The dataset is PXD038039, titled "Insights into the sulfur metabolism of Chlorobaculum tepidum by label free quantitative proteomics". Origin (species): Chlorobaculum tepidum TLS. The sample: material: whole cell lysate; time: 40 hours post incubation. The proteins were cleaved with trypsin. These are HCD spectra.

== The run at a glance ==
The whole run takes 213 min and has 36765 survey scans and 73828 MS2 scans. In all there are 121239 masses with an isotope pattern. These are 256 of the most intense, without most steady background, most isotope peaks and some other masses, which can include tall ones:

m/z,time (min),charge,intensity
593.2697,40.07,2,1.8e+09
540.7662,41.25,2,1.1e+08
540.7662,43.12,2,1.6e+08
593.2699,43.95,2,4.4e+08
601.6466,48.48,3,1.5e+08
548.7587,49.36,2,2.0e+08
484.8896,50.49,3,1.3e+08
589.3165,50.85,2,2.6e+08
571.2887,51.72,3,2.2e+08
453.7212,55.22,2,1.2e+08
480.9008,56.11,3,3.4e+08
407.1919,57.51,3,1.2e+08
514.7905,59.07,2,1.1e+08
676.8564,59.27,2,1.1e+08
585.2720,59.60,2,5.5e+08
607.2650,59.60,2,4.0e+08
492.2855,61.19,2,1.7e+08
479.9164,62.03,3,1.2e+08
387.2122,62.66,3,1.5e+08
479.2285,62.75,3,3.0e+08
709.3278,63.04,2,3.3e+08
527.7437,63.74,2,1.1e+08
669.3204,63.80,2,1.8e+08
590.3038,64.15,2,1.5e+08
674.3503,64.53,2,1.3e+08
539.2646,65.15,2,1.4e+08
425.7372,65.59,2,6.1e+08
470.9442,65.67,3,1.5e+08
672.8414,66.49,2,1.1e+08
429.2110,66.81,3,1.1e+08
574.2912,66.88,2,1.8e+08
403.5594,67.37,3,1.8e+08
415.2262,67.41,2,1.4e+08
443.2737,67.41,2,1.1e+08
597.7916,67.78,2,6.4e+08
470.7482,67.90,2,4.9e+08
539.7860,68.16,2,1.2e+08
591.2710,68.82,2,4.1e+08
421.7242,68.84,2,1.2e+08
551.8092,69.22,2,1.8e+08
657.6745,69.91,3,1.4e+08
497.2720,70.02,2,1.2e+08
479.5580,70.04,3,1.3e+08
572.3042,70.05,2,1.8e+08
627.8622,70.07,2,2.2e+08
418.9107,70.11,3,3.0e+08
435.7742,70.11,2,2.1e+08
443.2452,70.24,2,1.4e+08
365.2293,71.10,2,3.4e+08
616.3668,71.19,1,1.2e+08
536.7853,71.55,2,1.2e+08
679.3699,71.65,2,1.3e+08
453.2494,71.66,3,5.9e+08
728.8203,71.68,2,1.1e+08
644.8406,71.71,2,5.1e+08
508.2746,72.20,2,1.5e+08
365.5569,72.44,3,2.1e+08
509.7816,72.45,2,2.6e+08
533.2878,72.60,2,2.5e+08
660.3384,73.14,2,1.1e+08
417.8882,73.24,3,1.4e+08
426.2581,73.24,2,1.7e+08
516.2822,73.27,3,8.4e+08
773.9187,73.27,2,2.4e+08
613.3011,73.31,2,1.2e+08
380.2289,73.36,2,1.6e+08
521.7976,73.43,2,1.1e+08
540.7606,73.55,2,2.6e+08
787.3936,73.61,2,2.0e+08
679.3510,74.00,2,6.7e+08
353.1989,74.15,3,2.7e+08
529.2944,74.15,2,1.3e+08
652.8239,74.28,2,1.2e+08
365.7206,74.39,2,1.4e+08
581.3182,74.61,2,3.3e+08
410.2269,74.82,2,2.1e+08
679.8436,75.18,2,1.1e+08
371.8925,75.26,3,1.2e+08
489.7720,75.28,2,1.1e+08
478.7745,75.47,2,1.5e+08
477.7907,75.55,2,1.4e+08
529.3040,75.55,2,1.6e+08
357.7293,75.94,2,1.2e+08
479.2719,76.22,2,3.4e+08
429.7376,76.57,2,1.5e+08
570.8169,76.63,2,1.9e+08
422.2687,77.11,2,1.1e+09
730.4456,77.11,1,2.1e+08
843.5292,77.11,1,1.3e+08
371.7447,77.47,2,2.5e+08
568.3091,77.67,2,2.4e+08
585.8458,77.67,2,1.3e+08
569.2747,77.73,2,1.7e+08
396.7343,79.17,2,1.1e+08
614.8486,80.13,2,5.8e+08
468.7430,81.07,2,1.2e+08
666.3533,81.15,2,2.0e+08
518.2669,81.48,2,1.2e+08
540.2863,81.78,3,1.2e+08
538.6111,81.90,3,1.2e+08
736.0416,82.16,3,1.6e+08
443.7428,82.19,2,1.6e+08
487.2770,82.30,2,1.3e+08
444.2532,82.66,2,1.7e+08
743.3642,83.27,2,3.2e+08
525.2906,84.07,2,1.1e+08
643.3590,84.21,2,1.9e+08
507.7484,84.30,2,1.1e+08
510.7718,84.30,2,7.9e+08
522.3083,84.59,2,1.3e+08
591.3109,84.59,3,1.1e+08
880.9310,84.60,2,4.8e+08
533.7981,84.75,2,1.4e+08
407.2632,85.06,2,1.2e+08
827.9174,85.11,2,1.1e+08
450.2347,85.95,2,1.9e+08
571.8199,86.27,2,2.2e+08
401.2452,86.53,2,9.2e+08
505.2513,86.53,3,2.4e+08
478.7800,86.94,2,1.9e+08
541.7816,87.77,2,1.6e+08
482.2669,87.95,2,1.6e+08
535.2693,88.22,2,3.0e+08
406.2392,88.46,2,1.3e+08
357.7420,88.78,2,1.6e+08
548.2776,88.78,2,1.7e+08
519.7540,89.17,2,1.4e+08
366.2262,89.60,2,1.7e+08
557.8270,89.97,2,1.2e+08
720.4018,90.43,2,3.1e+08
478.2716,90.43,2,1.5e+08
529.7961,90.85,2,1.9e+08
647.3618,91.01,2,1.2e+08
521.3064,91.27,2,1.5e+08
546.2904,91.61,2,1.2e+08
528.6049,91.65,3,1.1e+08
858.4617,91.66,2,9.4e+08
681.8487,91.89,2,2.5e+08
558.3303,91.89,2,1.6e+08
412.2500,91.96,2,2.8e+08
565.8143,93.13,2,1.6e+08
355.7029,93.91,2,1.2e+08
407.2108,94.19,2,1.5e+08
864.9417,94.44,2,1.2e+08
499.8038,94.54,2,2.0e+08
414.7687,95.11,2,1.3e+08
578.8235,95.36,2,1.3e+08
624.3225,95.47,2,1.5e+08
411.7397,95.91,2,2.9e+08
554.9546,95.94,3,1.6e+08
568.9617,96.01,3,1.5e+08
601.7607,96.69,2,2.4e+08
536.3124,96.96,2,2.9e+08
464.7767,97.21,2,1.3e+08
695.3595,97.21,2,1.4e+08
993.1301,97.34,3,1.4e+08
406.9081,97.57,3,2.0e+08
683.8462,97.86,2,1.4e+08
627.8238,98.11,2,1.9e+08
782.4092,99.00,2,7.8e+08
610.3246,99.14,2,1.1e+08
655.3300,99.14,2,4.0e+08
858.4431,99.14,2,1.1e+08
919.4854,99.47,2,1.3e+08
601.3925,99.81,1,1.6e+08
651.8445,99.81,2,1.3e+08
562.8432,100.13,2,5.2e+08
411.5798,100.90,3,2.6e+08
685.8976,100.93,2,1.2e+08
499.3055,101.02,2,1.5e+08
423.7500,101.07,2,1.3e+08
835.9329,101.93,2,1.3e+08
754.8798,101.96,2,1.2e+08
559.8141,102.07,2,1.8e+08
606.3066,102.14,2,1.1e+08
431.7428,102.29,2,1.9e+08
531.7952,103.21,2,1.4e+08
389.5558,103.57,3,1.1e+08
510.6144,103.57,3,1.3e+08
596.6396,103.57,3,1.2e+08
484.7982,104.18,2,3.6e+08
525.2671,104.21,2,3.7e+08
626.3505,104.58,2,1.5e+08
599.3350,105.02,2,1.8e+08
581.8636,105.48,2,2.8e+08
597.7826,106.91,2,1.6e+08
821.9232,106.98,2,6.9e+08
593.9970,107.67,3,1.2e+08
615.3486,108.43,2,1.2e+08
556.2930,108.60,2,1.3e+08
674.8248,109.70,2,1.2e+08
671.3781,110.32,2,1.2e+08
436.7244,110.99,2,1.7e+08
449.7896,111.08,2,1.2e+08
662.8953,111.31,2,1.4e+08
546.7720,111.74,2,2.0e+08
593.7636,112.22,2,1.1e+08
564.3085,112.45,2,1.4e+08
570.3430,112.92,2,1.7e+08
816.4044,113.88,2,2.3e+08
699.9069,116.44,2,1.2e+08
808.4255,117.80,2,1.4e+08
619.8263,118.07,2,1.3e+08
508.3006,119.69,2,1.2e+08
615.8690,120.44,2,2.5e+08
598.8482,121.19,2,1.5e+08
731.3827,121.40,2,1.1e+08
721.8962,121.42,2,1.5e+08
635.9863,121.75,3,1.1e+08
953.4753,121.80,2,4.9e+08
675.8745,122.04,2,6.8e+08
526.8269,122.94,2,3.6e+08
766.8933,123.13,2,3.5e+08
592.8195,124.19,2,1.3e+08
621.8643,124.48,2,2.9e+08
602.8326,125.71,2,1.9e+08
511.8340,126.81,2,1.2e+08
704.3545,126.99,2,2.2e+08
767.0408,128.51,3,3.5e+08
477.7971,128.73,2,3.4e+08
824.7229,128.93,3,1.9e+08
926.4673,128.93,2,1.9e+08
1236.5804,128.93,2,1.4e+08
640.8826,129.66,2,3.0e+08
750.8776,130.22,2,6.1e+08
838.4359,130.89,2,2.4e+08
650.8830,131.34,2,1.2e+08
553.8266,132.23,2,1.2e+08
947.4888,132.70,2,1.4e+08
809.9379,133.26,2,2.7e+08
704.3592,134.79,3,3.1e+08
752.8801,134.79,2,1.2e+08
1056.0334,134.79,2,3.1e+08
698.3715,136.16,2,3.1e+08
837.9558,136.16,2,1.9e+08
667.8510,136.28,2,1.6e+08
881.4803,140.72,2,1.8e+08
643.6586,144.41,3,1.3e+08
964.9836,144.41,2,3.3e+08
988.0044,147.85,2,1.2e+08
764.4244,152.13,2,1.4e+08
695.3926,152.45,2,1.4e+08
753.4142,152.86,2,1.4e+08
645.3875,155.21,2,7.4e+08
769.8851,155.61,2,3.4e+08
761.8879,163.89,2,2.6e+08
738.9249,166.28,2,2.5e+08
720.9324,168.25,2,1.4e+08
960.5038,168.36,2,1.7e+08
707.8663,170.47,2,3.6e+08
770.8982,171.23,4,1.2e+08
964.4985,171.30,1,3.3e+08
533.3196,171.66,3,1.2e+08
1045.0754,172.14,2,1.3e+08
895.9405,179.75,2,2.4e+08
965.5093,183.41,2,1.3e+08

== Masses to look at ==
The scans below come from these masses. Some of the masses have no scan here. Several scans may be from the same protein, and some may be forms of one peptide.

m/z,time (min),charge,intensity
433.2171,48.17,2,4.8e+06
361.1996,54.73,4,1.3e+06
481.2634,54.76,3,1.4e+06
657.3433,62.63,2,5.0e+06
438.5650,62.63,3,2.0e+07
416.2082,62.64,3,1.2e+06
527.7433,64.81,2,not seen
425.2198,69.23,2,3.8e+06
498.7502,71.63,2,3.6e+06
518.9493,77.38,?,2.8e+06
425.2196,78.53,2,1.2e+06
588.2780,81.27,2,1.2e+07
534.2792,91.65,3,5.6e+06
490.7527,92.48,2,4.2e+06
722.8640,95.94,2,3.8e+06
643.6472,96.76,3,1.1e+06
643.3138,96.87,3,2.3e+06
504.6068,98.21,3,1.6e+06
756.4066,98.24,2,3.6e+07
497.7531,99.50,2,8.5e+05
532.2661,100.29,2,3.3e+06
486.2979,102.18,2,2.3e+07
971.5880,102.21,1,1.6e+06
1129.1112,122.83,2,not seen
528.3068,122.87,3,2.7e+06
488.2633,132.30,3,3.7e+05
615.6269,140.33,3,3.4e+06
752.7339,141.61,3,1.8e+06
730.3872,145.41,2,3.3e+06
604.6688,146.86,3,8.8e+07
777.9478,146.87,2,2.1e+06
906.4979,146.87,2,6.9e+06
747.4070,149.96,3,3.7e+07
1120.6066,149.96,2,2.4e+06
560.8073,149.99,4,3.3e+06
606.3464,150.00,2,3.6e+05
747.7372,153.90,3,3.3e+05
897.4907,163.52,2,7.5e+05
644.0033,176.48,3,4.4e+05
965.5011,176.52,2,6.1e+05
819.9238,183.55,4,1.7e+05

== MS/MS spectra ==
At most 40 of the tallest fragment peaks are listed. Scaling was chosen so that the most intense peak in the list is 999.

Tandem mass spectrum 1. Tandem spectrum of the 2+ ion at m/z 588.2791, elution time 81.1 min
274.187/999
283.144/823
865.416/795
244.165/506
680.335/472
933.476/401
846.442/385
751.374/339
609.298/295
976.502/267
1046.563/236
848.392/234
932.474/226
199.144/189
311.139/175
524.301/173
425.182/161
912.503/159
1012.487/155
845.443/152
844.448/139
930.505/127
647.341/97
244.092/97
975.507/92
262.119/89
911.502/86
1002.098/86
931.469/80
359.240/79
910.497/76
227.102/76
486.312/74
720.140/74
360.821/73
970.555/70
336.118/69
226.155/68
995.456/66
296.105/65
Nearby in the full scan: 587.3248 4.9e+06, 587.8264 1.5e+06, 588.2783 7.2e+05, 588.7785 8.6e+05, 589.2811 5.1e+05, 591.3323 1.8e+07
Likeliest peptide: YFNAAGYDVR
How sure: 0.99
Explained peaks: 262.119 (int FN), 274.187 (y2+), 283.144 (a2+), 311.139 (b2+), 336.118 (int GYD), 425.182 (b3+), 609.298 (y5+), 680.335 (y6+), 751.374 (y7+), 848.392 (y8-NH3+), 865.416 (y8+), 995.456 (y9-NH3+), 1012.487 (y9+)

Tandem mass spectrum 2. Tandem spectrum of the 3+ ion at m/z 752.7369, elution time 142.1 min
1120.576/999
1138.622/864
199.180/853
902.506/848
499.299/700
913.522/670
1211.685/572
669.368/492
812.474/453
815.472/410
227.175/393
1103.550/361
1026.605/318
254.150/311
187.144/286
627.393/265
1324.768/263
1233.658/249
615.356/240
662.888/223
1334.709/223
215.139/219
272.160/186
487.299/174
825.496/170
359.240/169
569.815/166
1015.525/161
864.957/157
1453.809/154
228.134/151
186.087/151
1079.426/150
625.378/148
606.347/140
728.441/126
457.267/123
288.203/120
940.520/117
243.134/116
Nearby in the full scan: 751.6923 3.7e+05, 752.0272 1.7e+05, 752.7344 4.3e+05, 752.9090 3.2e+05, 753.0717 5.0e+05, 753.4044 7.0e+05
Likeliest peptide: LLETAM[Oxidation]QELGQITGQKPQVR
How sure: 0.99
Explained peaks: 186.087 (int GQ), 187.144 (int IT-CO), 199.180 (a2+), 215.139 (int IT), 227.175 (b2+), 228.134 (int QV), 243.134 (int LE), 254.150 (int ITG-H2O), 272.160 (int ITG), 457.267 (b4+), 499.299 (y4+), 606.347 (y11++), 627.393 (y5+), 662.888 (y12++), 812.474 (y7+), 864.957 (y15++), 913.522 (y8+), 1015.525 (y18++), 1026.605 (y9+), 1211.685 (y11+), 1324.768 (y12+), 1453.809 (y13+)

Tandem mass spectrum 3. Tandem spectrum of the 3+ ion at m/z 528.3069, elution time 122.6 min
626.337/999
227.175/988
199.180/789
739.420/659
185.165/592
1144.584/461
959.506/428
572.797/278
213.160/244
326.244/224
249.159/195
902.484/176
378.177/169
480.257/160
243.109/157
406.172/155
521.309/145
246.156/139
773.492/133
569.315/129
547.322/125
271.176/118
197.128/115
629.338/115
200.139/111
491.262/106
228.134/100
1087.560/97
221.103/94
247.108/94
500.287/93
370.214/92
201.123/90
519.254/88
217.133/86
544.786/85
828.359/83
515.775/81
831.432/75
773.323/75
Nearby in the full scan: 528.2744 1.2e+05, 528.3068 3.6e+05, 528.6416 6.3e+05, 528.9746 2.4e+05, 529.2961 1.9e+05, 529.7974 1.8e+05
Likeliest peptide: ILVIGGAGYIGSHVAR
How sure: 0.99
Explained peaks: 185.165 (int LV-CO), 199.180 (a2+), 213.160 (int LV), 227.175 (b2+), 228.134 (int IGG), 243.109 (int GGAG), 246.156 (y2+), 326.244 (b3+), 370.214 (y7++), 480.257 (y9++), 515.775 (y10++), 569.315 (y5+), 572.797 (y12++), 626.337 (y6+), 629.338 (y13++), 739.420 (y7+), 902.484 (y8+), 959.506 (y9+), 1087.560 (y11+), 1144.584 (y12+)

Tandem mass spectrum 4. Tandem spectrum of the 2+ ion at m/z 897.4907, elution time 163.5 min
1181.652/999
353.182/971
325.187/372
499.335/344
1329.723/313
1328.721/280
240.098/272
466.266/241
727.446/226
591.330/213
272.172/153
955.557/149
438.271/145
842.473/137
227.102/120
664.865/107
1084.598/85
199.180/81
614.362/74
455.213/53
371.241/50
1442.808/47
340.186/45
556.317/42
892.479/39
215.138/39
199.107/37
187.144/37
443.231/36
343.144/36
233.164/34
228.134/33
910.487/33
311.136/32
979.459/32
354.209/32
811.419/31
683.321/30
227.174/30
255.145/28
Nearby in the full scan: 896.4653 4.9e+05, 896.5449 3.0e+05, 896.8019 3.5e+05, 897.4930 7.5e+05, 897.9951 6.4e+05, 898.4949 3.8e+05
Likeliest peptide: [Glu->pyro-Glu]-EQIIFPEIDIDKVPR
How sure: 0.75
Explained peaks: 199.107 (int PE-CO), 199.180 (int II-CO), 227.102 (int PE), 227.174 (int II), 240.098 (b2+), 255.145 (y2-NH3+), 272.172 (y2+), 325.187 (a3+), 340.186 (int PEI), 353.182 (b3+), 371.241 (y3+), 438.271 (a4+), 455.213 (int PEID), 466.266 (b4+), 499.335 (y4+), 591.330 (y10++), 614.362 (y5+), 664.865 (y11++), 683.321 (int PEIDID), 727.446 (y6+), 842.473 (y7+), 955.557 (y8+), 1084.598 (y9+), 1181.652 (y10+), 1328.721 (y11+), 1329.723 (y11+ iso1)

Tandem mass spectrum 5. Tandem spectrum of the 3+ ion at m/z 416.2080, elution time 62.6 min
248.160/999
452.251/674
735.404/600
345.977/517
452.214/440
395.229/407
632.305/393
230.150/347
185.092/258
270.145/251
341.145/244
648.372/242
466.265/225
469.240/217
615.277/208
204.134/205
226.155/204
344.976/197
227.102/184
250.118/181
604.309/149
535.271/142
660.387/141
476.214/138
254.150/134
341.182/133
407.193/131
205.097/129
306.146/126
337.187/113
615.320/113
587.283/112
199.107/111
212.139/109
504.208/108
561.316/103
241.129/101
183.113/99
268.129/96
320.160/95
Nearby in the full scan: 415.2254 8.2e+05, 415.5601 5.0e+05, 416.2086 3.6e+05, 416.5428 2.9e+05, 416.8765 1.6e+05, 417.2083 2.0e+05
Likeliest peptide: KPENYYGFTK
How sure: 0.99
Explained peaks: 199.107 (int PE-CO), 205.097 (int GF), 226.155 (b2+), 227.102 (int PE), 230.150 (y2-H2O+), 248.160 (y2+), 306.146 (int GFT), 337.187 (b3-H2O+), 341.145 (int PEN), 395.229 (y3+), 452.214 (b4-NH3+), 452.251 (y4+), 469.240 (b4+), 504.208 (int PENY), 604.309 (a5+), 615.277 (b5-NH3+), 632.305 (b5+)

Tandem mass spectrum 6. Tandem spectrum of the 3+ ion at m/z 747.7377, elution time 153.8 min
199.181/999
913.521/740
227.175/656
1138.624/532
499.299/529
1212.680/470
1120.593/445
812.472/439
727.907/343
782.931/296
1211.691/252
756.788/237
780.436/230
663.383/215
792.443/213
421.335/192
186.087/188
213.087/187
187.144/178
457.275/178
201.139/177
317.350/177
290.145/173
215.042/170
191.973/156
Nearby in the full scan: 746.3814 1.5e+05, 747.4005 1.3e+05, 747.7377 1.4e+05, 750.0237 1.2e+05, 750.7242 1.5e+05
Relative to scan 2, the neutral mass is about 15.00 Da lighter. Shared peaks include scan 2's b2+, y4+, y7+ and y8+.
Likeliest peptide: LLETAMQELGQ[Deamidated]ITGQKPQVR
How sure: 0.80
Alternatives: LLETAMQELGQITGQKPQVR selected as M+1 (confidence 0.05)
Either deamidation, or the instrument picked a heavier isotope.
Explained peaks, taking the likeliest candidate: 186.087 (int GQ), 199.181 (a2+), 227.175 (b2+), 499.299 (y4+), 663.383 (y12++), 727.907 (y13++), 782.931 (y14-H2O++), 812.472 (y7+), 913.521 (y8+), 1138.624 (y10-NH3+), 1212.680 (y11+)

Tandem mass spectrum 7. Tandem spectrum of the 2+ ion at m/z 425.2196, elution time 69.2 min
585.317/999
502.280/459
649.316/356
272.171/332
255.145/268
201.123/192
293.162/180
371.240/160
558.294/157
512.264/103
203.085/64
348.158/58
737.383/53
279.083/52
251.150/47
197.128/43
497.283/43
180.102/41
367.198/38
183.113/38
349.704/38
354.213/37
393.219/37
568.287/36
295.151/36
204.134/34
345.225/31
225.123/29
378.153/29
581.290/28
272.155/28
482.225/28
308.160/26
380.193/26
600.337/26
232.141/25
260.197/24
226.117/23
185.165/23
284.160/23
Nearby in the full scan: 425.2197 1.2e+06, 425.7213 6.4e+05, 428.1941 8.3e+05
Likeliest peptide: SIM[Oxidation]MVPR
How sure: 0.99
Explained peaks: 183.113 (b2-H2O+), 197.128 (int VP), 201.123 (b2+), 255.145 (y2-NH3+), 272.171 (y2+), 279.083 (int M[Oxidation]M), 284.160 (b3-CH4SO+), 348.158 (b3+), 354.213 (y3-NH3+), 371.240 (y3+), 378.153 (int M[Oxidation]MV), 393.219 (p-CH4SO++), 502.280 (y4+), 585.317 (y5-CH4SO+), 649.316 (y5+)

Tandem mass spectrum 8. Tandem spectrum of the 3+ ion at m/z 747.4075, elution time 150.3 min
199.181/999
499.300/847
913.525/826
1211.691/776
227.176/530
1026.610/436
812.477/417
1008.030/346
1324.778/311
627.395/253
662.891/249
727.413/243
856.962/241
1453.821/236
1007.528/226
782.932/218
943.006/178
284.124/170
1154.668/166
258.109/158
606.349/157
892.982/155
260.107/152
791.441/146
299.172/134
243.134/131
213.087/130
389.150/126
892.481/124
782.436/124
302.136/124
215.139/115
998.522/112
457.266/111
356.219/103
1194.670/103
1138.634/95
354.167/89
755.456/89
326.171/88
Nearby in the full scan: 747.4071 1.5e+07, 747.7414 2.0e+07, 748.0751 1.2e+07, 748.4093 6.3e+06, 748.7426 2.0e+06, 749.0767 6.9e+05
Compared with scan 2, this peptide measures about 15.99 Da lighter. The peaks in common include that scan's y7+, y8+, y9+, y11+, y11++, y12+, y12++ and y13+. Moved by the same mass, divided by the ion's charge: that scan's y15++ to 856.962, y18++ to 1007.528.
Likeliest peptide: LLETAMQELGQITGQKPQVR
How sure: 0.99
Explained peaks: 199.181 (a2+), 215.139 (int IT), 227.176 (b2+), 243.134 (int LE), 258.109 (int QE), 260.107 (int MQ), 284.124 (int ETA-H2O), 299.172 (int LGQ), 302.136 (int ETA), 356.219 (b3+), 389.150 (int MQE), 457.266 (b4+), 499.300 (y4+), 606.349 (y11++), 627.395 (y5+), 662.891 (y12++), 727.413 (y13++), 755.456 (y6+), 782.436 (y14-H2O++), 782.932 (y14-NH3++), 791.441 (y14++), 812.477 (y7+), 856.962 (y15++), 892.481 (y16++), 892.982 (y16++ iso1), 913.525 (y8+), 943.006 (y17++), 998.522 (y18-H2O++), 1007.528 (y18++), 1008.030 (y18++ iso1), 1026.610 (y9+), 1154.668 (y10+), 1194.670 (y11-NH3+), 1211.691 (y11+), 1324.778 (y12+), 1453.821 (y13+)

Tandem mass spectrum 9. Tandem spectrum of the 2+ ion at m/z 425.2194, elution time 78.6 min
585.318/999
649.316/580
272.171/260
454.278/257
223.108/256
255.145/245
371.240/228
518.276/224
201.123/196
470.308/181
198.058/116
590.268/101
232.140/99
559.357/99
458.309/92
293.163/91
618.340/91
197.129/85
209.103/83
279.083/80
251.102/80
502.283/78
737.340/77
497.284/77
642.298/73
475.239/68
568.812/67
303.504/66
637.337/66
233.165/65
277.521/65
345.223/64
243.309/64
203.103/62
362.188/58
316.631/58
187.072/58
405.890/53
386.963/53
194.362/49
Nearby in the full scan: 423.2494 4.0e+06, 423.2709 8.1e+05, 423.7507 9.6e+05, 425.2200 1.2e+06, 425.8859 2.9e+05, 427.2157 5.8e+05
Same precursor as scan 7, but 9 min later. A modification may sit on another residue here, which would move the fragments between the two sites. Recurring here: scan 7's b2+, y2+, y3+ and y5+.
Likeliest peptide: SIMM[Oxidation]VPR
How sure: 0.85
Alternatives: SIM[Oxidation]MVPR (confidence 0.15)
The peaks do not settle the modification site.
Explained peaks, taking the likeliest candidate: 201.123 (b2+), 255.145 (y2-NH3+), 272.171 (y2+), 371.240 (y3+), 454.278 (y4-CH4SO+), 518.276 (y4+), 585.318 (y5-CH4SO+), 649.316 (y5+)

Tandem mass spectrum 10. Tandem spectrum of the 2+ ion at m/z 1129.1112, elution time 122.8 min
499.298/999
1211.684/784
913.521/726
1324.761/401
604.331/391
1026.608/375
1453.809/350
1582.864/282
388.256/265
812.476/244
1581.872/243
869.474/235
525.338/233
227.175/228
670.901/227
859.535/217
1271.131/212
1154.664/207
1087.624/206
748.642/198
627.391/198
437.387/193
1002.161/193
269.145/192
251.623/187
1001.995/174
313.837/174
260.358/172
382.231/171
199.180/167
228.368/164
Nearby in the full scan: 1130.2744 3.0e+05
Likeliest peptide: LLETAM[Oxidation]QELGQITGQKPQVR selected as M+1
How sure: 0.99
Explained peaks: 199.180 (a2+), 227.175 (b2+), 499.298 (y4+), 627.391 (y5+), 812.476 (y7+), 913.521 (y8+), 1026.608 (y9+), 1154.664 (y10+), 1211.684 (y11+), 1324.761 (y12+), 1453.809 (y13+), 1581.872 (y14+), 1582.864 (y14+ iso1)

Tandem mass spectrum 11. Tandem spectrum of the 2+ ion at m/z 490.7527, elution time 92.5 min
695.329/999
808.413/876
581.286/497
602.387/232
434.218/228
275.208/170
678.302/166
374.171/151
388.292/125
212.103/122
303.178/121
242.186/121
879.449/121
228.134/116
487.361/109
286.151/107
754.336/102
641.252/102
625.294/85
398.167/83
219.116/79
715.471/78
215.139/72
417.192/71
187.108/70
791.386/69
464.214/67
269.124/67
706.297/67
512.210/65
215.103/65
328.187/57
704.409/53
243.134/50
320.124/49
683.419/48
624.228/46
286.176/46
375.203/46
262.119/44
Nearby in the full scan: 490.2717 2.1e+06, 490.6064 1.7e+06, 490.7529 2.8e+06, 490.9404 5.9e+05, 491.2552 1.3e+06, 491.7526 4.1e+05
Likeliest peptide: TALNFMQR
How sure: 0.99
Explained peaks: 228.134 (int LN), 262.119 (int NF), 286.151 (y2-NH3+), 286.176 (b3+), 303.178 (y2+), 375.203 (int LNF), 417.192 (y3-NH3+), 434.218 (y3+), 581.286 (y4+), 678.302 (y5-NH3+), 695.329 (y5+), 791.386 (y6-NH3+), 808.413 (y6+), 879.449 (y7+)
Probably mixed in: IPNGENELDVLKK, charge 3, m/z 490.27; its peaks: 275.208 (y2+), 388.292 (y3+), 487.361 (y4+), 602.387 (y5+), 625.294 (b6+), 715.471 (y6+), 754.336 (b7+)

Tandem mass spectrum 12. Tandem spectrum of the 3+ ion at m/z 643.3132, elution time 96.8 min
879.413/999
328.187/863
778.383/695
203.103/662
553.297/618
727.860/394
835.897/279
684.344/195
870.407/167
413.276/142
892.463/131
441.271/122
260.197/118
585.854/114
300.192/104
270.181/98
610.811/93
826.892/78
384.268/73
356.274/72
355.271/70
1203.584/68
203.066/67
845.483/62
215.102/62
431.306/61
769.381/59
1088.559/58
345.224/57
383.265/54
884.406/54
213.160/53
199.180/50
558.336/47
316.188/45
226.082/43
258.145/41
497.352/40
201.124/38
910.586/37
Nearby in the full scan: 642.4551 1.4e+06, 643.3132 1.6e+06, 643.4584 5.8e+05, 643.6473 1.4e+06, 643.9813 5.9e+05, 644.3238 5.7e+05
Likeliest peptide: GLSDTSFDGRGNYNVGIR
How sure: 0.99
Explained peaks: 201.124 (int LS), 203.066 (int SD), 258.145 (b3+), 270.181 (int VGI), 345.224 (y3+), 553.297 (y10++), 558.336 (y5+), 610.811 (y11++), 684.344 (y12++), 727.860 (y13++), 769.381 (y14-H2O++), 778.383 (y14++), 826.892 (y15-H2O++), 835.897 (y15++), 870.407 (y16-H2O++), 879.413 (y16++), 892.463 (y8+), 1088.559 (y10-NH3+), 1203.584 (y11-NH3+)

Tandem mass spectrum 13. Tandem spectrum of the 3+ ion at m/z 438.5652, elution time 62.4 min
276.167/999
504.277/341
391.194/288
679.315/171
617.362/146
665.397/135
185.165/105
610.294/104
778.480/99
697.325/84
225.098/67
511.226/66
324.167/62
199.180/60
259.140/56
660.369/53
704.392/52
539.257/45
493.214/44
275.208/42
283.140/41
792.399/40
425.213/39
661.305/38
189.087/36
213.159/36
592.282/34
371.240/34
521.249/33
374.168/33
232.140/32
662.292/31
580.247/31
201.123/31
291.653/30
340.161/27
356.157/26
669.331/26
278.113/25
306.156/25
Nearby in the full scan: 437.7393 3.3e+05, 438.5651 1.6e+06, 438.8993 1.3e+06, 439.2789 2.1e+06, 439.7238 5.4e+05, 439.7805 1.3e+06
Likeliest peptide: VSHTNASILDTR
How sure: 0.99
Explained peaks: 201.123 (int SI), 225.098 (int SH), 259.140 (y2-NH3+), 276.167 (y2+), 306.156 (b3-H2O+), 324.167 (b3+), 340.161 (b7-H2O++), 374.168 (y3-NH3+), 391.194 (y3+), 425.213 (b4+), 504.277 (y4+), 521.249 (b5-H2O+), 539.257 (b5+), 592.282 (b6-H2O+), 610.294 (b6+), 617.362 (y5+), 669.331 (a7+), 679.315 (b7-H2O+), 697.325 (b7+), 704.392 (y6+), 792.399 (b8-H2O+)

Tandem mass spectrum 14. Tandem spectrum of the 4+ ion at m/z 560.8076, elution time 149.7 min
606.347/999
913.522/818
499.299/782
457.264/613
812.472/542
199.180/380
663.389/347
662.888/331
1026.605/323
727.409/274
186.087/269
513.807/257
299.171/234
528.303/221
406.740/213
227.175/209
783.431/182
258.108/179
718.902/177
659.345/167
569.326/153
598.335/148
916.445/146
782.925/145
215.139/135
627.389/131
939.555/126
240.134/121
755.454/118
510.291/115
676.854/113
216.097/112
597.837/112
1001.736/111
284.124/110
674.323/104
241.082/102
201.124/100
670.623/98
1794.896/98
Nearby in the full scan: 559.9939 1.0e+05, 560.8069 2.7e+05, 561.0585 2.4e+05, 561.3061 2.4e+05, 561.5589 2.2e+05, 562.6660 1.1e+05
The same neutral mass as scan 8, in a different charge state. Shared peaks include scan 8's y5+, y6+, y7+, y8+, y9+, y11++, y12++ and y13++.
Likeliest peptide: LLETAMQELGQITGQKPQVR
How sure: 0.99
Explained peaks: 186.087 (int GQ), 199.180 (a2+), 215.139 (int IT), 227.175 (b2+), 258.108 (int QE), 299.171 (int LGQ), 406.740 (y7++), 457.264 (b4+), 499.299 (y4+), 510.291 (b5-H2O+), 513.807 (y9++), 528.303 (b5+), 569.326 (y10-NH3++), 597.837 (y11-NH3++), 598.335 (y11-NH3++ iso1), 606.347 (y11++), 627.389 (y5+), 659.345 (b6+), 662.888 (y12++), 663.389 (y12++ iso1), 718.902 (y13-NH3++), 727.409 (y13++), 755.454 (y6+), 782.925 (y14-NH3++), 783.431 (y14-NH3++ iso1), 812.472 (y7+), 913.522 (y8+), 916.445 (b8+), 1026.605 (y9+)

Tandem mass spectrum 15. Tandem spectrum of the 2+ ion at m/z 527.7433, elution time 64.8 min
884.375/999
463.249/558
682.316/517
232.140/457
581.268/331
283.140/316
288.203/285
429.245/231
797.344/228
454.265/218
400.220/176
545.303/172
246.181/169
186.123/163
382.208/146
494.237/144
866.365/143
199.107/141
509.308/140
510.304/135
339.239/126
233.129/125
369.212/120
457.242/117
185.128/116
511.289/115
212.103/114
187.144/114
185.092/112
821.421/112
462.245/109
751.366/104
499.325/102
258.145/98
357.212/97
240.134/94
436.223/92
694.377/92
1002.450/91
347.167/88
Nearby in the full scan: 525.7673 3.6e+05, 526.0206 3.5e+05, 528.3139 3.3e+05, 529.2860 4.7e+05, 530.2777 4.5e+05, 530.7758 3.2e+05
Likeliest peptide: GLSDTSFDGR
How sure: 0.99
Explained peaks: 232.140 (y2+), 240.134 (b3-H2O+), 258.145 (b3+), 347.167 (y3+), 494.237 (y4+), 581.268 (y5+), 682.316 (y6+), 797.344 (y7+), 866.365 (y8-H2O+), 884.375 (y8+)

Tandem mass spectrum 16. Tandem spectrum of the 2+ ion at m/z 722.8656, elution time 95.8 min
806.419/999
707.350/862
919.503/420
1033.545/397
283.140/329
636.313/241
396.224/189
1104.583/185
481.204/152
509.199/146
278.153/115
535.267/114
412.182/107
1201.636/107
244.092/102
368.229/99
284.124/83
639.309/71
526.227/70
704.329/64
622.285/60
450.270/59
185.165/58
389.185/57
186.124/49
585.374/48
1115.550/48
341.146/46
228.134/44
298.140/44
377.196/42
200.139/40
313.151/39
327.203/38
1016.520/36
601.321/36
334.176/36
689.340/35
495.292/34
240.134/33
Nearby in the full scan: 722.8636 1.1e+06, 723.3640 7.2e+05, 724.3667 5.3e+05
Likeliest peptide: AGDPANLVATSAMAR
How sure: 0.99
Explained peaks: 200.139 (int NL-CO), 228.134 (int NL), 244.092 (b3+), 283.140 (int PAN), 284.124 (int DPA), 313.151 (a4+), 327.203 (int NLV), 341.146 (b4+), 377.196 (y3+), 396.224 (int PANL), 412.182 (b5+), 495.292 (int PANLV), 509.199 (b6-NH3+), 526.227 (b6+), 535.267 (y5+), 601.321 (y12++), 622.285 (b7-NH3+), 636.313 (y6+), 639.309 (b7+), 689.340 (y7-H2O+), 707.350 (y7+), 806.419 (y8+), 919.503 (y9+), 1016.520 (y10-NH3+), 1033.545 (y10+), 1104.583 (y11+), 1201.636 (y12+)

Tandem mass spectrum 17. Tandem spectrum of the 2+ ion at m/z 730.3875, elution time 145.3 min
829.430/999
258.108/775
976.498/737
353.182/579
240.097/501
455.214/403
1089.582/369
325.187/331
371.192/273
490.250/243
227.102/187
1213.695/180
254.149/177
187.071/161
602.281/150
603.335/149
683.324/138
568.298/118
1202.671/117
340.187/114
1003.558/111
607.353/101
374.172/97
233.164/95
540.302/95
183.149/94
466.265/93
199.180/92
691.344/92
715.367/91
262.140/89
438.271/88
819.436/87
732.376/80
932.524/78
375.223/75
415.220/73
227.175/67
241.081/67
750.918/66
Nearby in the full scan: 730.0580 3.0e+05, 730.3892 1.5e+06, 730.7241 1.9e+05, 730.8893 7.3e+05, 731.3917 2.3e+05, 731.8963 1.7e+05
Likeliest peptide: EQIIFPEIDIDK
How sure: 0.99
Explained peaks: 199.180 (int II-CO), 227.102 (int PE), 227.175 (int II), 240.097 (b2-H2O+), 241.081 (b2-NH3+), 258.108 (b2+), 262.140 (y2+), 340.187 (int PEI), 353.182 (b3-H2O+), 371.192 (b3+), 374.172 (int FPE), 375.223 (y3+), 415.220 (y7++), 455.214 (int PEID), 466.265 (b4-H2O+), 490.250 (y4+), 568.298 (int PEIDI), 603.335 (y5+), 683.324 (int PEIDID), 732.376 (y6+), 829.430 (y7+), 976.498 (y8+), 1089.582 (y9+), 1202.671 (y10+)

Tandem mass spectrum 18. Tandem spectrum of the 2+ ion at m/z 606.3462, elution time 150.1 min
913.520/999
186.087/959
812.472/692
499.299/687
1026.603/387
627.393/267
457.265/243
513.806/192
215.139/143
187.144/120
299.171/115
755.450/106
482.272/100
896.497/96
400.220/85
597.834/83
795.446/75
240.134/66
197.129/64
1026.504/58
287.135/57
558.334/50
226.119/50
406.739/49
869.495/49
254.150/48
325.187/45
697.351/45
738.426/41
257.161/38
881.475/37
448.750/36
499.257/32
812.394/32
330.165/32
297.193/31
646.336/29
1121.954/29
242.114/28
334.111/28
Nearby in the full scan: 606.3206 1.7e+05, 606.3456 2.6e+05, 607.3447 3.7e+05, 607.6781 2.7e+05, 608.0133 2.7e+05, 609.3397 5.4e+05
Relative to scan 8, the neutral mass is about 1028.52 Da lighter. Shared peaks include scan 8's y4+, y5+, y6+, y7+, y8+ and y9+.
Likeliest peptide: GQITGQKPQVR
How sure: 0.99
Explained peaks: 186.087 (b2+), 187.144 (int IT-CO), 197.129 (int IT-H2O), 215.139 (int IT), 226.119 (int PQ), 257.161 (y2-NH3+), 287.135 (int TGQ), 299.171 (b3+), 325.187 (int PQV), 400.220 (b4+), 406.739 (y7++), 448.750 (y8-NH3++), 457.265 (y8++), 482.272 (y4-NH3+), 499.299 (y4+), 513.806 (y9++), 597.834 (p-NH3++), 627.393 (y5+), 738.426 (y6-NH3+), 755.450 (y6+), 795.446 (y7-NH3+), 812.472 (y7+), 896.497 (y8-NH3+), 913.520 (y8+), 1026.603 (y9+)

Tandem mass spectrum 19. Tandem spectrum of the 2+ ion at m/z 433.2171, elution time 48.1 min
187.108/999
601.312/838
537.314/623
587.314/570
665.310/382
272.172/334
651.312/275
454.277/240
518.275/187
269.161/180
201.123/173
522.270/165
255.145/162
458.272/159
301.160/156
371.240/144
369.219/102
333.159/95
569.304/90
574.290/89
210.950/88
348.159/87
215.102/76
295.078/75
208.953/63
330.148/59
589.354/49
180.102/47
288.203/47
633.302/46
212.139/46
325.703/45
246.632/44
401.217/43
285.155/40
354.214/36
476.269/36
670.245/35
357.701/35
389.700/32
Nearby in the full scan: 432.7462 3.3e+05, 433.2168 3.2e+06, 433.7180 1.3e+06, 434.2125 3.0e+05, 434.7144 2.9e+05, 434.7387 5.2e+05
Against scan 7, the neutral mass is about 16.00 Da heavier. The peaks in common include that scan's b2+, b3+, y2+ and y3+. Moved by the same mass: scan 7's y4+ to 518.275, y5+ to 665.310.
Likeliest peptide: SIM[Oxidation]M[Oxidation]VPR
How sure: 0.99
Explained peaks: 201.123 (b2+), 255.145 (y2-NH3+), 272.172 (y2+), 301.160 (y5-CH4SO++), 330.148 (b3-H2O+), 333.159 (y5++), 348.159 (b3+), 354.214 (y3-NH3+), 357.701 (y6-CH4SO++), 371.240 (y3+), 389.700 (y6++), 401.217 (p-CH4SO++), 454.277 (y4-CH4SO+), 518.275 (y4+), 601.312 (y5-CH4SO+), 665.310 (y5+)

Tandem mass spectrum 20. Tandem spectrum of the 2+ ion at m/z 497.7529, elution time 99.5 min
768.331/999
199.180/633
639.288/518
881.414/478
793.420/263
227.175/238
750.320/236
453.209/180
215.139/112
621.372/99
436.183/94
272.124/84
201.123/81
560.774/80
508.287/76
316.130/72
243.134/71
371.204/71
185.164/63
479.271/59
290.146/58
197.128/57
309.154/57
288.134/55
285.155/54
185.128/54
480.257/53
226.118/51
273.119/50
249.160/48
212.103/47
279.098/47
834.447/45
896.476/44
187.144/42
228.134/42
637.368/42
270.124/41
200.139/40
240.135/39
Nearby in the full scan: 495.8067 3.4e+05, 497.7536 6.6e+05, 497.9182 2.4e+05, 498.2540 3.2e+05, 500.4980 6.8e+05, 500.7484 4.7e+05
Likeliest peptide: ILEWYDR
How sure: 0.99
Explained peaks: 199.180 (a2+), 215.139 (int LE-CO), 227.175 (b2+), 243.134 (int LE), 273.119 (y2-NH3+), 279.098 (int YD), 288.134 (int EW-CO), 290.146 (y2+), 316.130 (int EW), 436.183 (y3-NH3+), 453.209 (y3+), 639.288 (y4+), 750.320 (y5-H2O+), 768.331 (y5+), 881.414 (y6+)

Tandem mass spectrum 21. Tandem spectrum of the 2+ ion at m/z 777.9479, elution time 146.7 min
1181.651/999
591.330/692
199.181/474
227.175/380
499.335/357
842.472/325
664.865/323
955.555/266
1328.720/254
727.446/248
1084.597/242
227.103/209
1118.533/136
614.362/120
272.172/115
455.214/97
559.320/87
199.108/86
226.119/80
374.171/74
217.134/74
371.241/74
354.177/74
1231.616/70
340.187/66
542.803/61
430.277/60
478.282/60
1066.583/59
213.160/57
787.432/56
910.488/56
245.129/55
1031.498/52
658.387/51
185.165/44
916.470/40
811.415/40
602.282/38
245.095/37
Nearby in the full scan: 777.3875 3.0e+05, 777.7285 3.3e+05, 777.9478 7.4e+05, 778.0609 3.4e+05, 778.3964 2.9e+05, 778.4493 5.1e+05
Likeliest peptide: IIFPEIDIDKVPR
How sure: 0.99
Explained peaks: 199.108 (int PE-CO), 199.181 (a2+), 217.134 (int FP-CO), 227.103 (int PE), 227.175 (b2+), 245.129 (int FP), 272.172 (y2+), 340.187 (int PEI), 371.241 (y3+), 374.171 (int FPE), 455.214 (int PEID), 478.282 (y8++), 499.335 (y4+), 542.803 (y9++), 591.330 (y10++), 614.362 (y5+), 664.865 (y11++), 727.446 (y6+), 842.472 (y7+), 955.555 (y8+), 1066.583 (y9-H2O+), 1084.597 (y9+), 1181.651 (y10+), 1328.720 (y11+)

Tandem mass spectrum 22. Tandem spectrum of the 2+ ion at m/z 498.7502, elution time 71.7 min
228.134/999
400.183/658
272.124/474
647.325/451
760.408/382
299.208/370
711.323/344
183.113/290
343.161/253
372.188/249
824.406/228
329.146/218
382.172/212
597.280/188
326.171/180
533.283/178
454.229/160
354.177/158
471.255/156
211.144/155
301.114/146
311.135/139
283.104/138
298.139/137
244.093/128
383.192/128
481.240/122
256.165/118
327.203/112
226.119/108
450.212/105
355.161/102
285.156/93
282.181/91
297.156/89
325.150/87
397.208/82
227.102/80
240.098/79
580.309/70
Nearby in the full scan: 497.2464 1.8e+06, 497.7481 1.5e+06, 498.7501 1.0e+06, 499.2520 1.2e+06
Relative to scan 11, this peptide measures about 16.00 Da heavier. Moved by the same mass: that scan's y3+ to 450.212, y4+ to 597.280, y5+ to 711.323, y6+ to 824.406.
Likeliest peptide: TALNFM[Oxidation]QR
How sure: 0.90
Explained peaks: 383.192 (b4-NH3+), 450.212 (y3+), 533.283 (y4-CH4SO+), 597.280 (y4+), 647.325 (y5-CH4SO+), 711.323 (y5+), 760.408 (y6-CH4SO+), 824.406 (y6+)

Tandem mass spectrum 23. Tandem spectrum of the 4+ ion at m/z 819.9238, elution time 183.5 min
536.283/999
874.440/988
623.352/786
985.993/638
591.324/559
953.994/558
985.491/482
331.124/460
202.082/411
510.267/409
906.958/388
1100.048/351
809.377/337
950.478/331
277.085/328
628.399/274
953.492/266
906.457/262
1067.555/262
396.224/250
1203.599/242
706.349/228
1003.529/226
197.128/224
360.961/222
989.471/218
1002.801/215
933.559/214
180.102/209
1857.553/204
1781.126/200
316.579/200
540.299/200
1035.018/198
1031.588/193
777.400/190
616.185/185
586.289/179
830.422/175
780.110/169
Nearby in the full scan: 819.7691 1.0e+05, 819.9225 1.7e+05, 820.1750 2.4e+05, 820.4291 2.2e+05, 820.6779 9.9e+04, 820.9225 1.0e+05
Likeliest peptide: NPANLLPVIM[Oxidation]EVASGVRPM[Oxidation]LSVFGTDYPTR
How sure: 0.60
Explained peaks: 396.224 (int PANL), 510.267 (b5+), 536.283 (y4+), 586.289 (int PVIM[Oxidation]E), 623.352 (b6+), 809.377 (y7+), 906.457 (y16++), 906.958 (y16++ iso1), 953.492 (y18-CH4SO++), 953.994 (y18-CH4SO++ iso1), 985.491 (y18++), 985.993 (y18++ iso1), 1035.018 (y19++)
Probably mixed in: NSEILEVLIDKTLDPADAPTFR, charge 3, m/z 819.77; its peaks: 202.082 (b2+), 331.124 (b3+), 591.324 (y5+), 706.349 (y6+), 874.440 (y8+), 989.471 (y9+), 1203.599 (y11+)

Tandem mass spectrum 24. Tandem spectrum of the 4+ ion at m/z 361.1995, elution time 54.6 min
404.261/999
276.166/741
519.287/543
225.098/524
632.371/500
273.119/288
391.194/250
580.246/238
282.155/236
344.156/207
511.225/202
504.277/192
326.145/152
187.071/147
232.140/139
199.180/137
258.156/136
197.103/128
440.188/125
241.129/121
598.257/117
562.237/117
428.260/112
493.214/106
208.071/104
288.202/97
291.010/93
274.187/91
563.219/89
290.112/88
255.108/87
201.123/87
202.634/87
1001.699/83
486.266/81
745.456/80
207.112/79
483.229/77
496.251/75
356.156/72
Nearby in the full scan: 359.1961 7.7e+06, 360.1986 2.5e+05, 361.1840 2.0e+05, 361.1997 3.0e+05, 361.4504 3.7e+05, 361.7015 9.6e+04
Relative to scan 13, the neutral mass is about 128.10 Da heavier. Shifted by that mass: that scan's y2+ to 404.261 (y3+ here), y3+ to 519.287 (y4+ here), y4+ to 632.371 (y5+ here), y5+ to 745.456 (y6+ here).
Likeliest peptide: VSHTNASILDTRK
How sure: 0.90
Explained peaks: 202.634 (y3++), 255.108 (int NAS-H2O), 273.119 (int NAS), 326.145 (int SHT), 404.261 (y3+), 440.188 (int SHTN), 486.266 (int LDTR), 519.287 (y4+), 632.371 (y5+), 745.456 (y6+)

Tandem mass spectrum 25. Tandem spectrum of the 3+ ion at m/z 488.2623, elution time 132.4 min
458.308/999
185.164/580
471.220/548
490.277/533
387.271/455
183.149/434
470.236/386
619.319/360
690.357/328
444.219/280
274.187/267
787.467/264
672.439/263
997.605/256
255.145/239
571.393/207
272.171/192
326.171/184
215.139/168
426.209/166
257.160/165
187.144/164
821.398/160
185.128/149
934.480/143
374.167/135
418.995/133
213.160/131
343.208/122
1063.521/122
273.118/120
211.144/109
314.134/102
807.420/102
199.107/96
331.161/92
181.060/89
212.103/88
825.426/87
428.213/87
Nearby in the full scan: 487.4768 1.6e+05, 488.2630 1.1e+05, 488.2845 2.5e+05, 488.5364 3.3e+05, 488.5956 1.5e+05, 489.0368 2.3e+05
Likeliest peptide: LTGKEIMAEFAPR
How sure: 0.99
Explained peaks: 187.144 (a2+), 215.139 (b2+), 255.145 (y2-NH3+), 272.171 (y2+), 343.208 (y3+), 490.277 (y4+), 619.319 (y5+), 690.357 (y6+), 821.398 (y7+), 934.480 (y8+), 1063.521 (y9+)
Probably mixed in: VINM[Oxidation]HTIKPIDTLAIVR, charge 4, m/z 488.29; its peaks: 213.160 (b2+), 274.187 (y2+), 387.271 (y3+), 458.308 (y4+), 571.393 (y5+), 672.439 (y6+), 787.467 (y7+), 825.426 (b7+), 997.605 (y9+)

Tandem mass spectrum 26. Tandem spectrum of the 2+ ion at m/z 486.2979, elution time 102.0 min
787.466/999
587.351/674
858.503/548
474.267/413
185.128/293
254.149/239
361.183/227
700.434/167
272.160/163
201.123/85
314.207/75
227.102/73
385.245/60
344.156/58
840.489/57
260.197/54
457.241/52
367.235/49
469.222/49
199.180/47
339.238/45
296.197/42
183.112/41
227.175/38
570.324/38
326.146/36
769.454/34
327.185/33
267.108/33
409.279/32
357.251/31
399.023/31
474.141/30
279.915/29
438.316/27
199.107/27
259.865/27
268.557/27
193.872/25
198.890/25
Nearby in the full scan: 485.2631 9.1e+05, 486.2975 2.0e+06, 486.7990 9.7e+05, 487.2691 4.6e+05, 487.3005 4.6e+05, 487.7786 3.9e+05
Likeliest peptide: IASILIGER
How sure: 0.99
Explained peaks: 183.112 (int SI-H2O), 185.128 (b2+), 199.180 (int IL-CO), 201.123 (int SI), 227.175 (int IL), 254.149 (b3-H2O+), 272.160 (b3+), 296.197 (int SIL-H2O), 314.207 (int SIL), 344.156 (y3-NH3+), 357.251 (a4+), 361.183 (y3+), 367.235 (b4-H2O+), 385.245 (b4+), 457.241 (y4-NH3+), 474.267 (y4+), 570.324 (y5-NH3+), 587.351 (y5+), 700.434 (y6+), 769.454 (y7-H2O+), 787.466 (y7+), 840.489 (y8-H2O+), 858.503 (y8+)

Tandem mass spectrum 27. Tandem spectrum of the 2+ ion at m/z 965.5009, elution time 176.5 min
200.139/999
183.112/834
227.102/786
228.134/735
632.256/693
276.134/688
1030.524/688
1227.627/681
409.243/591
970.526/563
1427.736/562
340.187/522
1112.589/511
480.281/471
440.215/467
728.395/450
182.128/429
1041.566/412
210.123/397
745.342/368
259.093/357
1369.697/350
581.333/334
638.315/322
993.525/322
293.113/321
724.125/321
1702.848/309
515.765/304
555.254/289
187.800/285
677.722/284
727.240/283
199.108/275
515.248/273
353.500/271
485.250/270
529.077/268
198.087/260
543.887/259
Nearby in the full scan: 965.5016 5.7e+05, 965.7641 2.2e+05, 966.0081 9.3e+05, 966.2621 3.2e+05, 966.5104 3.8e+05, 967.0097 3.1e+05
Likeliest peptide: QVFQSLDAALEFTAYVK
How sure: 0.99
Explained peaks: 200.139 (a2+), 210.123 (b2-H2O+), 228.134 (b2+), 276.134 (int FQ), 409.243 (y3+), 480.281 (y4+), 485.250 (b4-H2O+), 581.333 (y5+), 728.395 (y6+), 970.526 (y8+), 1041.566 (y9+), 1112.589 (y10+), 1227.627 (y11+), 1427.736 (y13+), 1702.848 (y15+)

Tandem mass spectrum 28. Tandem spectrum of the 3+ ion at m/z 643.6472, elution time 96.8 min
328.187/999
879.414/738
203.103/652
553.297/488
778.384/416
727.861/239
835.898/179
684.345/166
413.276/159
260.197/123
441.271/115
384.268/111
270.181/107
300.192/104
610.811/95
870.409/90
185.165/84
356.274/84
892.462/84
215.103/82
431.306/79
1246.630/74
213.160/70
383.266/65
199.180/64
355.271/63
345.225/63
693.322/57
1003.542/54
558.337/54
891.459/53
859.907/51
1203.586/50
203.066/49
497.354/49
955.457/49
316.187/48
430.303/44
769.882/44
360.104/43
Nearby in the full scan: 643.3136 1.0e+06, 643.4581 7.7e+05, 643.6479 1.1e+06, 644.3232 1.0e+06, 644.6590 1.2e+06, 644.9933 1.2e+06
Likeliest peptide: GLSDTSFDGRGNYNVGIR selected as M+1
How sure: 0.99
Explained peaks: 203.066 (int SD), 270.181 (int VGI), 345.225 (y3+), 553.297 (y10++), 558.337 (y5+), 610.811 (y11++), 684.345 (y12++), 727.861 (y13++), 778.384 (y14++), 835.898 (y15++), 870.409 (y16-H2O++), 879.414 (y16++), 892.462 (y8+), 1203.586 (y11-NH3+)

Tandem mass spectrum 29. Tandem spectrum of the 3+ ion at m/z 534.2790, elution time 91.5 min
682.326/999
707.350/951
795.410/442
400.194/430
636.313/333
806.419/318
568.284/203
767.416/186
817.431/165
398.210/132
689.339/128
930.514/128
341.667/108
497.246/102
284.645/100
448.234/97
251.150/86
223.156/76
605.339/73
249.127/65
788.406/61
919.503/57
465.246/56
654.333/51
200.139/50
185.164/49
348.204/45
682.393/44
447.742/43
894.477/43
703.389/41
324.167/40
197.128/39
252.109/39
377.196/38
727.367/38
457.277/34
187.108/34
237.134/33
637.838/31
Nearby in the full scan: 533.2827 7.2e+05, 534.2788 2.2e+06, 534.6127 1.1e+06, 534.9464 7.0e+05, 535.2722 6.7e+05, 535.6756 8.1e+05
Compared with scan 16, this peptide measures about 156.10 Da heavier. Recurring here: scan 16's y3+, y6+, y7+, y8+ and y9+. Moved by the same mass: scan 16's b3+ to 400.194 (b4+ here), b4+ to 497.246 (b5+ here), b5+ to 568.284 (b6+ here), b6+ to 682.326 (b7+ here), b7+ to 795.410 (b8+ here).
Likeliest peptide: RAGDPANLVATSAMAR
How sure: 0.99
Explained peaks: 249.127 (b5++), 284.645 (b6++), 341.667 (b7++), 377.196 (y3+), 398.210 (b8++), 400.194 (b4+), 447.742 (b9++), 448.234 (y4+), 497.246 (b5+), 568.284 (b6+), 636.313 (y6+), 654.333 (a7+), 682.326 (b7+), 689.339 (y7-H2O+), 707.350 (y7+), 767.416 (a8+), 788.406 (y8-H2O+), 795.410 (b8+), 806.419 (y8+), 894.477 (b9+), 919.503 (y9+)

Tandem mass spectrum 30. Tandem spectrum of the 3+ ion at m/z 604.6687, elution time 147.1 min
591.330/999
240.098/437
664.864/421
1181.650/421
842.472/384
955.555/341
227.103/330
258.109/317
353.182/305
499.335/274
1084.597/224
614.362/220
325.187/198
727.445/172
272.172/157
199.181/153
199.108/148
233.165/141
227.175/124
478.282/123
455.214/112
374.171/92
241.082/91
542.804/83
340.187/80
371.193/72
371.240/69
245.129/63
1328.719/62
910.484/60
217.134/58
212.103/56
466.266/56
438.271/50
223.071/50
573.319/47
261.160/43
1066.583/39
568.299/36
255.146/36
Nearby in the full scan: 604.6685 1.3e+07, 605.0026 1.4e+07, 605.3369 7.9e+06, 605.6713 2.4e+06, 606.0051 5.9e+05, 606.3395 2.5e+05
Against scan 21, this peptide measures about 257.10 Da heavier. The two peak together, so the shorter may have broken off the longer in the ion source. The peaks in common include scan 21's y8+, y8++, y9+, y9++, y10+, y10++, y11+ and y11++.
Likeliest peptide: EQIIFPEIDIDKVPR
How sure: 0.99
Explained peaks: 199.108 (int PE-CO), 199.181 (int II-CO), 217.134 (int FP-CO), 227.103 (int PE), 227.175 (int II), 233.165 (int IF-CO), 240.098 (b2-H2O+), 241.082 (b2-NH3+), 245.129 (int FP), 255.146 (y2-NH3+), 258.109 (b2+), 261.160 (int IF), 272.172 (y2+), 340.187 (int PEI), 353.182 (b3-H2O+), 371.193 (b3+), 371.240 (y3+), 374.171 (int FPE), 455.214 (int PEID), 466.266 (b4-H2O+), 478.282 (y8++), 499.335 (y4+), 542.804 (y9++), 568.299 (int PEIDI), 591.330 (y10++), 614.362 (y5+), 664.864 (y11++), 727.445 (y6+), 842.472 (y7+), 955.555 (y8+), 1066.583 (y9-H2O+), 1084.597 (y9+), 1181.650 (y10+), 1328.719 (y11+)

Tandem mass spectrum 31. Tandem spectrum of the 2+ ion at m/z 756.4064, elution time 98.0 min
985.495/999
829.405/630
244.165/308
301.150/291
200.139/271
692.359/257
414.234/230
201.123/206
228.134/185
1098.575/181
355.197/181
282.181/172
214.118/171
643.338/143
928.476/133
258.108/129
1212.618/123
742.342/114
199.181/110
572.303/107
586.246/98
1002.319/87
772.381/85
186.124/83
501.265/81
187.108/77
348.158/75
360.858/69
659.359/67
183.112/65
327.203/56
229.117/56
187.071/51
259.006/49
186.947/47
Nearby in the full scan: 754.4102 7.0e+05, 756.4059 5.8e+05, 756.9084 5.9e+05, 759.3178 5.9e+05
Likeliest peptide: ISVNIGVGEAAQEPK
How sure: 0.99
Explained peaks: 183.112 (b2-H2O+), 186.124 (int VN-CO), 187.071 (int GE), 187.108 (int SV), 200.139 (int NI-CO), 201.123 (b2+), 214.118 (int VN), 228.134 (int NI), 244.165 (y2+), 258.108 (int QE), 282.181 (b3-H2O+), 301.150 (int SVN), 327.203 (int VNI), 355.197 (y3-H2O+), 414.234 (b4+), 501.265 (y4+), 572.303 (y5+), 643.338 (y6+), 772.381 (y7+), 829.405 (y8+), 928.476 (y9+), 985.495 (y10+), 1098.575 (y11+), 1212.618 (y12+)

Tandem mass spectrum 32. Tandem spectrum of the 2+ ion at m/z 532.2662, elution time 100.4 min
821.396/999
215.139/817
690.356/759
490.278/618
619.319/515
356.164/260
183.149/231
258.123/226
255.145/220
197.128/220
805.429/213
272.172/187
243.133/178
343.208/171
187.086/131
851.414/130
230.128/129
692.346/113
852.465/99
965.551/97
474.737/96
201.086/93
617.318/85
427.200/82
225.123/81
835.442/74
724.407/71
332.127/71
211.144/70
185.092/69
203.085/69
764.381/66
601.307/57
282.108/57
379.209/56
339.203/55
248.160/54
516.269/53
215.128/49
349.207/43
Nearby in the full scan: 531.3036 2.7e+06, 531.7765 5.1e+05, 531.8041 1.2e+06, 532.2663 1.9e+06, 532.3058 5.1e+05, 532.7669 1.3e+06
Compared with scan 25, the neutral mass is about 399.25 Da lighter. The peaks in common include that scan's y2+, y3+, y4+, y5+, y6+ and y7+.
Likeliest peptide: EIMAEFAPR
How sure: 0.99
Explained peaks: 201.086 (int AE), 203.085 (int MA), 215.139 (a2+), 225.123 (b2-H2O+), 243.133 (b2+), 255.145 (y2-NH3+), 272.172 (y2+), 332.127 (int MAE), 343.208 (y3+), 356.164 (b3-H2O+), 427.200 (b4-H2O+), 490.278 (y4+), 601.307 (y5-H2O+), 619.319 (y5+), 690.356 (y6+), 821.396 (y7+)

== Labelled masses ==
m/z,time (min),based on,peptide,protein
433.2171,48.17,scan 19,SIM[Oxidation]M[Oxidation]VPR,rplE
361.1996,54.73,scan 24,VSHTNASILDTRK,nadC
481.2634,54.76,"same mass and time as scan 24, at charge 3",VSHTNASILDTRK,nadC
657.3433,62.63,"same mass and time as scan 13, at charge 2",VSHTNASILDTR,nadC
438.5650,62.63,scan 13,VSHTNASILDTR,nadC
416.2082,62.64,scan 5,KPENYYGFTK,galE
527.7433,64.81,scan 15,GLSDTSFDGR,rplE
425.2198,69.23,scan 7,SIM[Oxidation]MVPR,rplE
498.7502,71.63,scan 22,TALNFM[Oxidation]QR,nadC
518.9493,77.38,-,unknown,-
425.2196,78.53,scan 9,SIMM[Oxidation]VPR (site uncertain),rplE
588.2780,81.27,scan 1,YFNAAGYDVR,galE
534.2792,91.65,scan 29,RAGDPANLVATSAMAR,galE
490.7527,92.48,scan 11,TALNFMQR,nadC
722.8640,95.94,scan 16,AGDPANLVATSAMAR,galE
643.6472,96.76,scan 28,GLSDTSFDGRGNYNVGIR selected as M+1,rplE
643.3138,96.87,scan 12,GLSDTSFDGRGNYNVGIR,rplE
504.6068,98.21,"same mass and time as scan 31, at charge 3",ISVNIGVGEAAQEPK,rplE
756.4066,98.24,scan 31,ISVNIGVGEAAQEPK,rplE
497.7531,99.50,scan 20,ILEWYDR,galE
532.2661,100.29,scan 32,EIMAEFAPR,galE
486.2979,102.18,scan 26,IASILIGER,nadC
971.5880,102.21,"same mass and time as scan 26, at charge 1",IASILIGER,nadC
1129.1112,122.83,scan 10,LLETAM[Oxidation]QELGQITGQKPQVR selected as M+1,rplE
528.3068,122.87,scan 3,ILVIGGAGYIGSHVAR,galE
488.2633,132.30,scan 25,LTGKEIMAEFAPR,galE
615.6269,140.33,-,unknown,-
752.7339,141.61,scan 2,LLETAM[Oxidation]QELGQITGQKPQVR,rplE
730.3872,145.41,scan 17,EQIIFPEIDIDK,rplE
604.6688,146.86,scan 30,EQIIFPEIDIDKVPR,rplE
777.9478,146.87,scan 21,IIFPEIDIDKVPR,rplE
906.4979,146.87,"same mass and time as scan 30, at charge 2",EQIIFPEIDIDKVPR,rplE
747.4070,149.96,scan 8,LLETAMQELGQITGQKPQVR,rplE
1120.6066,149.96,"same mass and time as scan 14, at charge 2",LLETAMQELGQITGQKPQVR,rplE
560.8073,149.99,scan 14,LLETAMQELGQITGQKPQVR,rplE
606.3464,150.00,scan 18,GQITGQKPQVR,rplE
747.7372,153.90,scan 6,LLETAMQELGQ[Deamidated]ITGQKPQVR (uncertain),rplE
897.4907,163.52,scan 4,[Glu->pyro-Glu]-EQIIFPEIDIDKVPR (uncertain),"rplE, if the peptide is right"
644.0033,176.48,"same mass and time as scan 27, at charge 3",QVFQSLDAALEFTAYVK,nadC
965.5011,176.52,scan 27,QVFQSLDAALEFTAYVK,nadC
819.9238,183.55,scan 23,NPANLLPVIM[Oxidation]EVASGVRPM[Oxidation]LSVFGTDYPTR (uncertain),"galE, if the peptide is right"

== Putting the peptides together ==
- Scans 1, 3, 5, 16, 20, 25, 29 and 32: 8 peptides of UDP-glucose 4-epimerase (galE, Q8KGE4). These scans cover residues 3-18, 135-144, 150-156, 167-176 and 268-296 of its 329 residues. Scan 23 may belong here too.
- Scans 2, 6, 7, 8, 9, 10, 12, 14, 15, 17, 18, 19, 21, 28, 30 and 31: 9 peptides of Large ribosomal subunit protein uL5 (rplE, Q8KAI4). These scans cover residues 25-31, 35-69 and 117-149 of its 183 residues. Scan 4 may belong here too.
- Scans 11, 13, 22, 24, 26 and 27: 5 peptides of Probable nicotinate-nucleotide pyrophosphorylase [carboxylating] (nadC, Q8KB55). These scans cover residues 70-86, 104-120 and 135-147 of its 300 residues.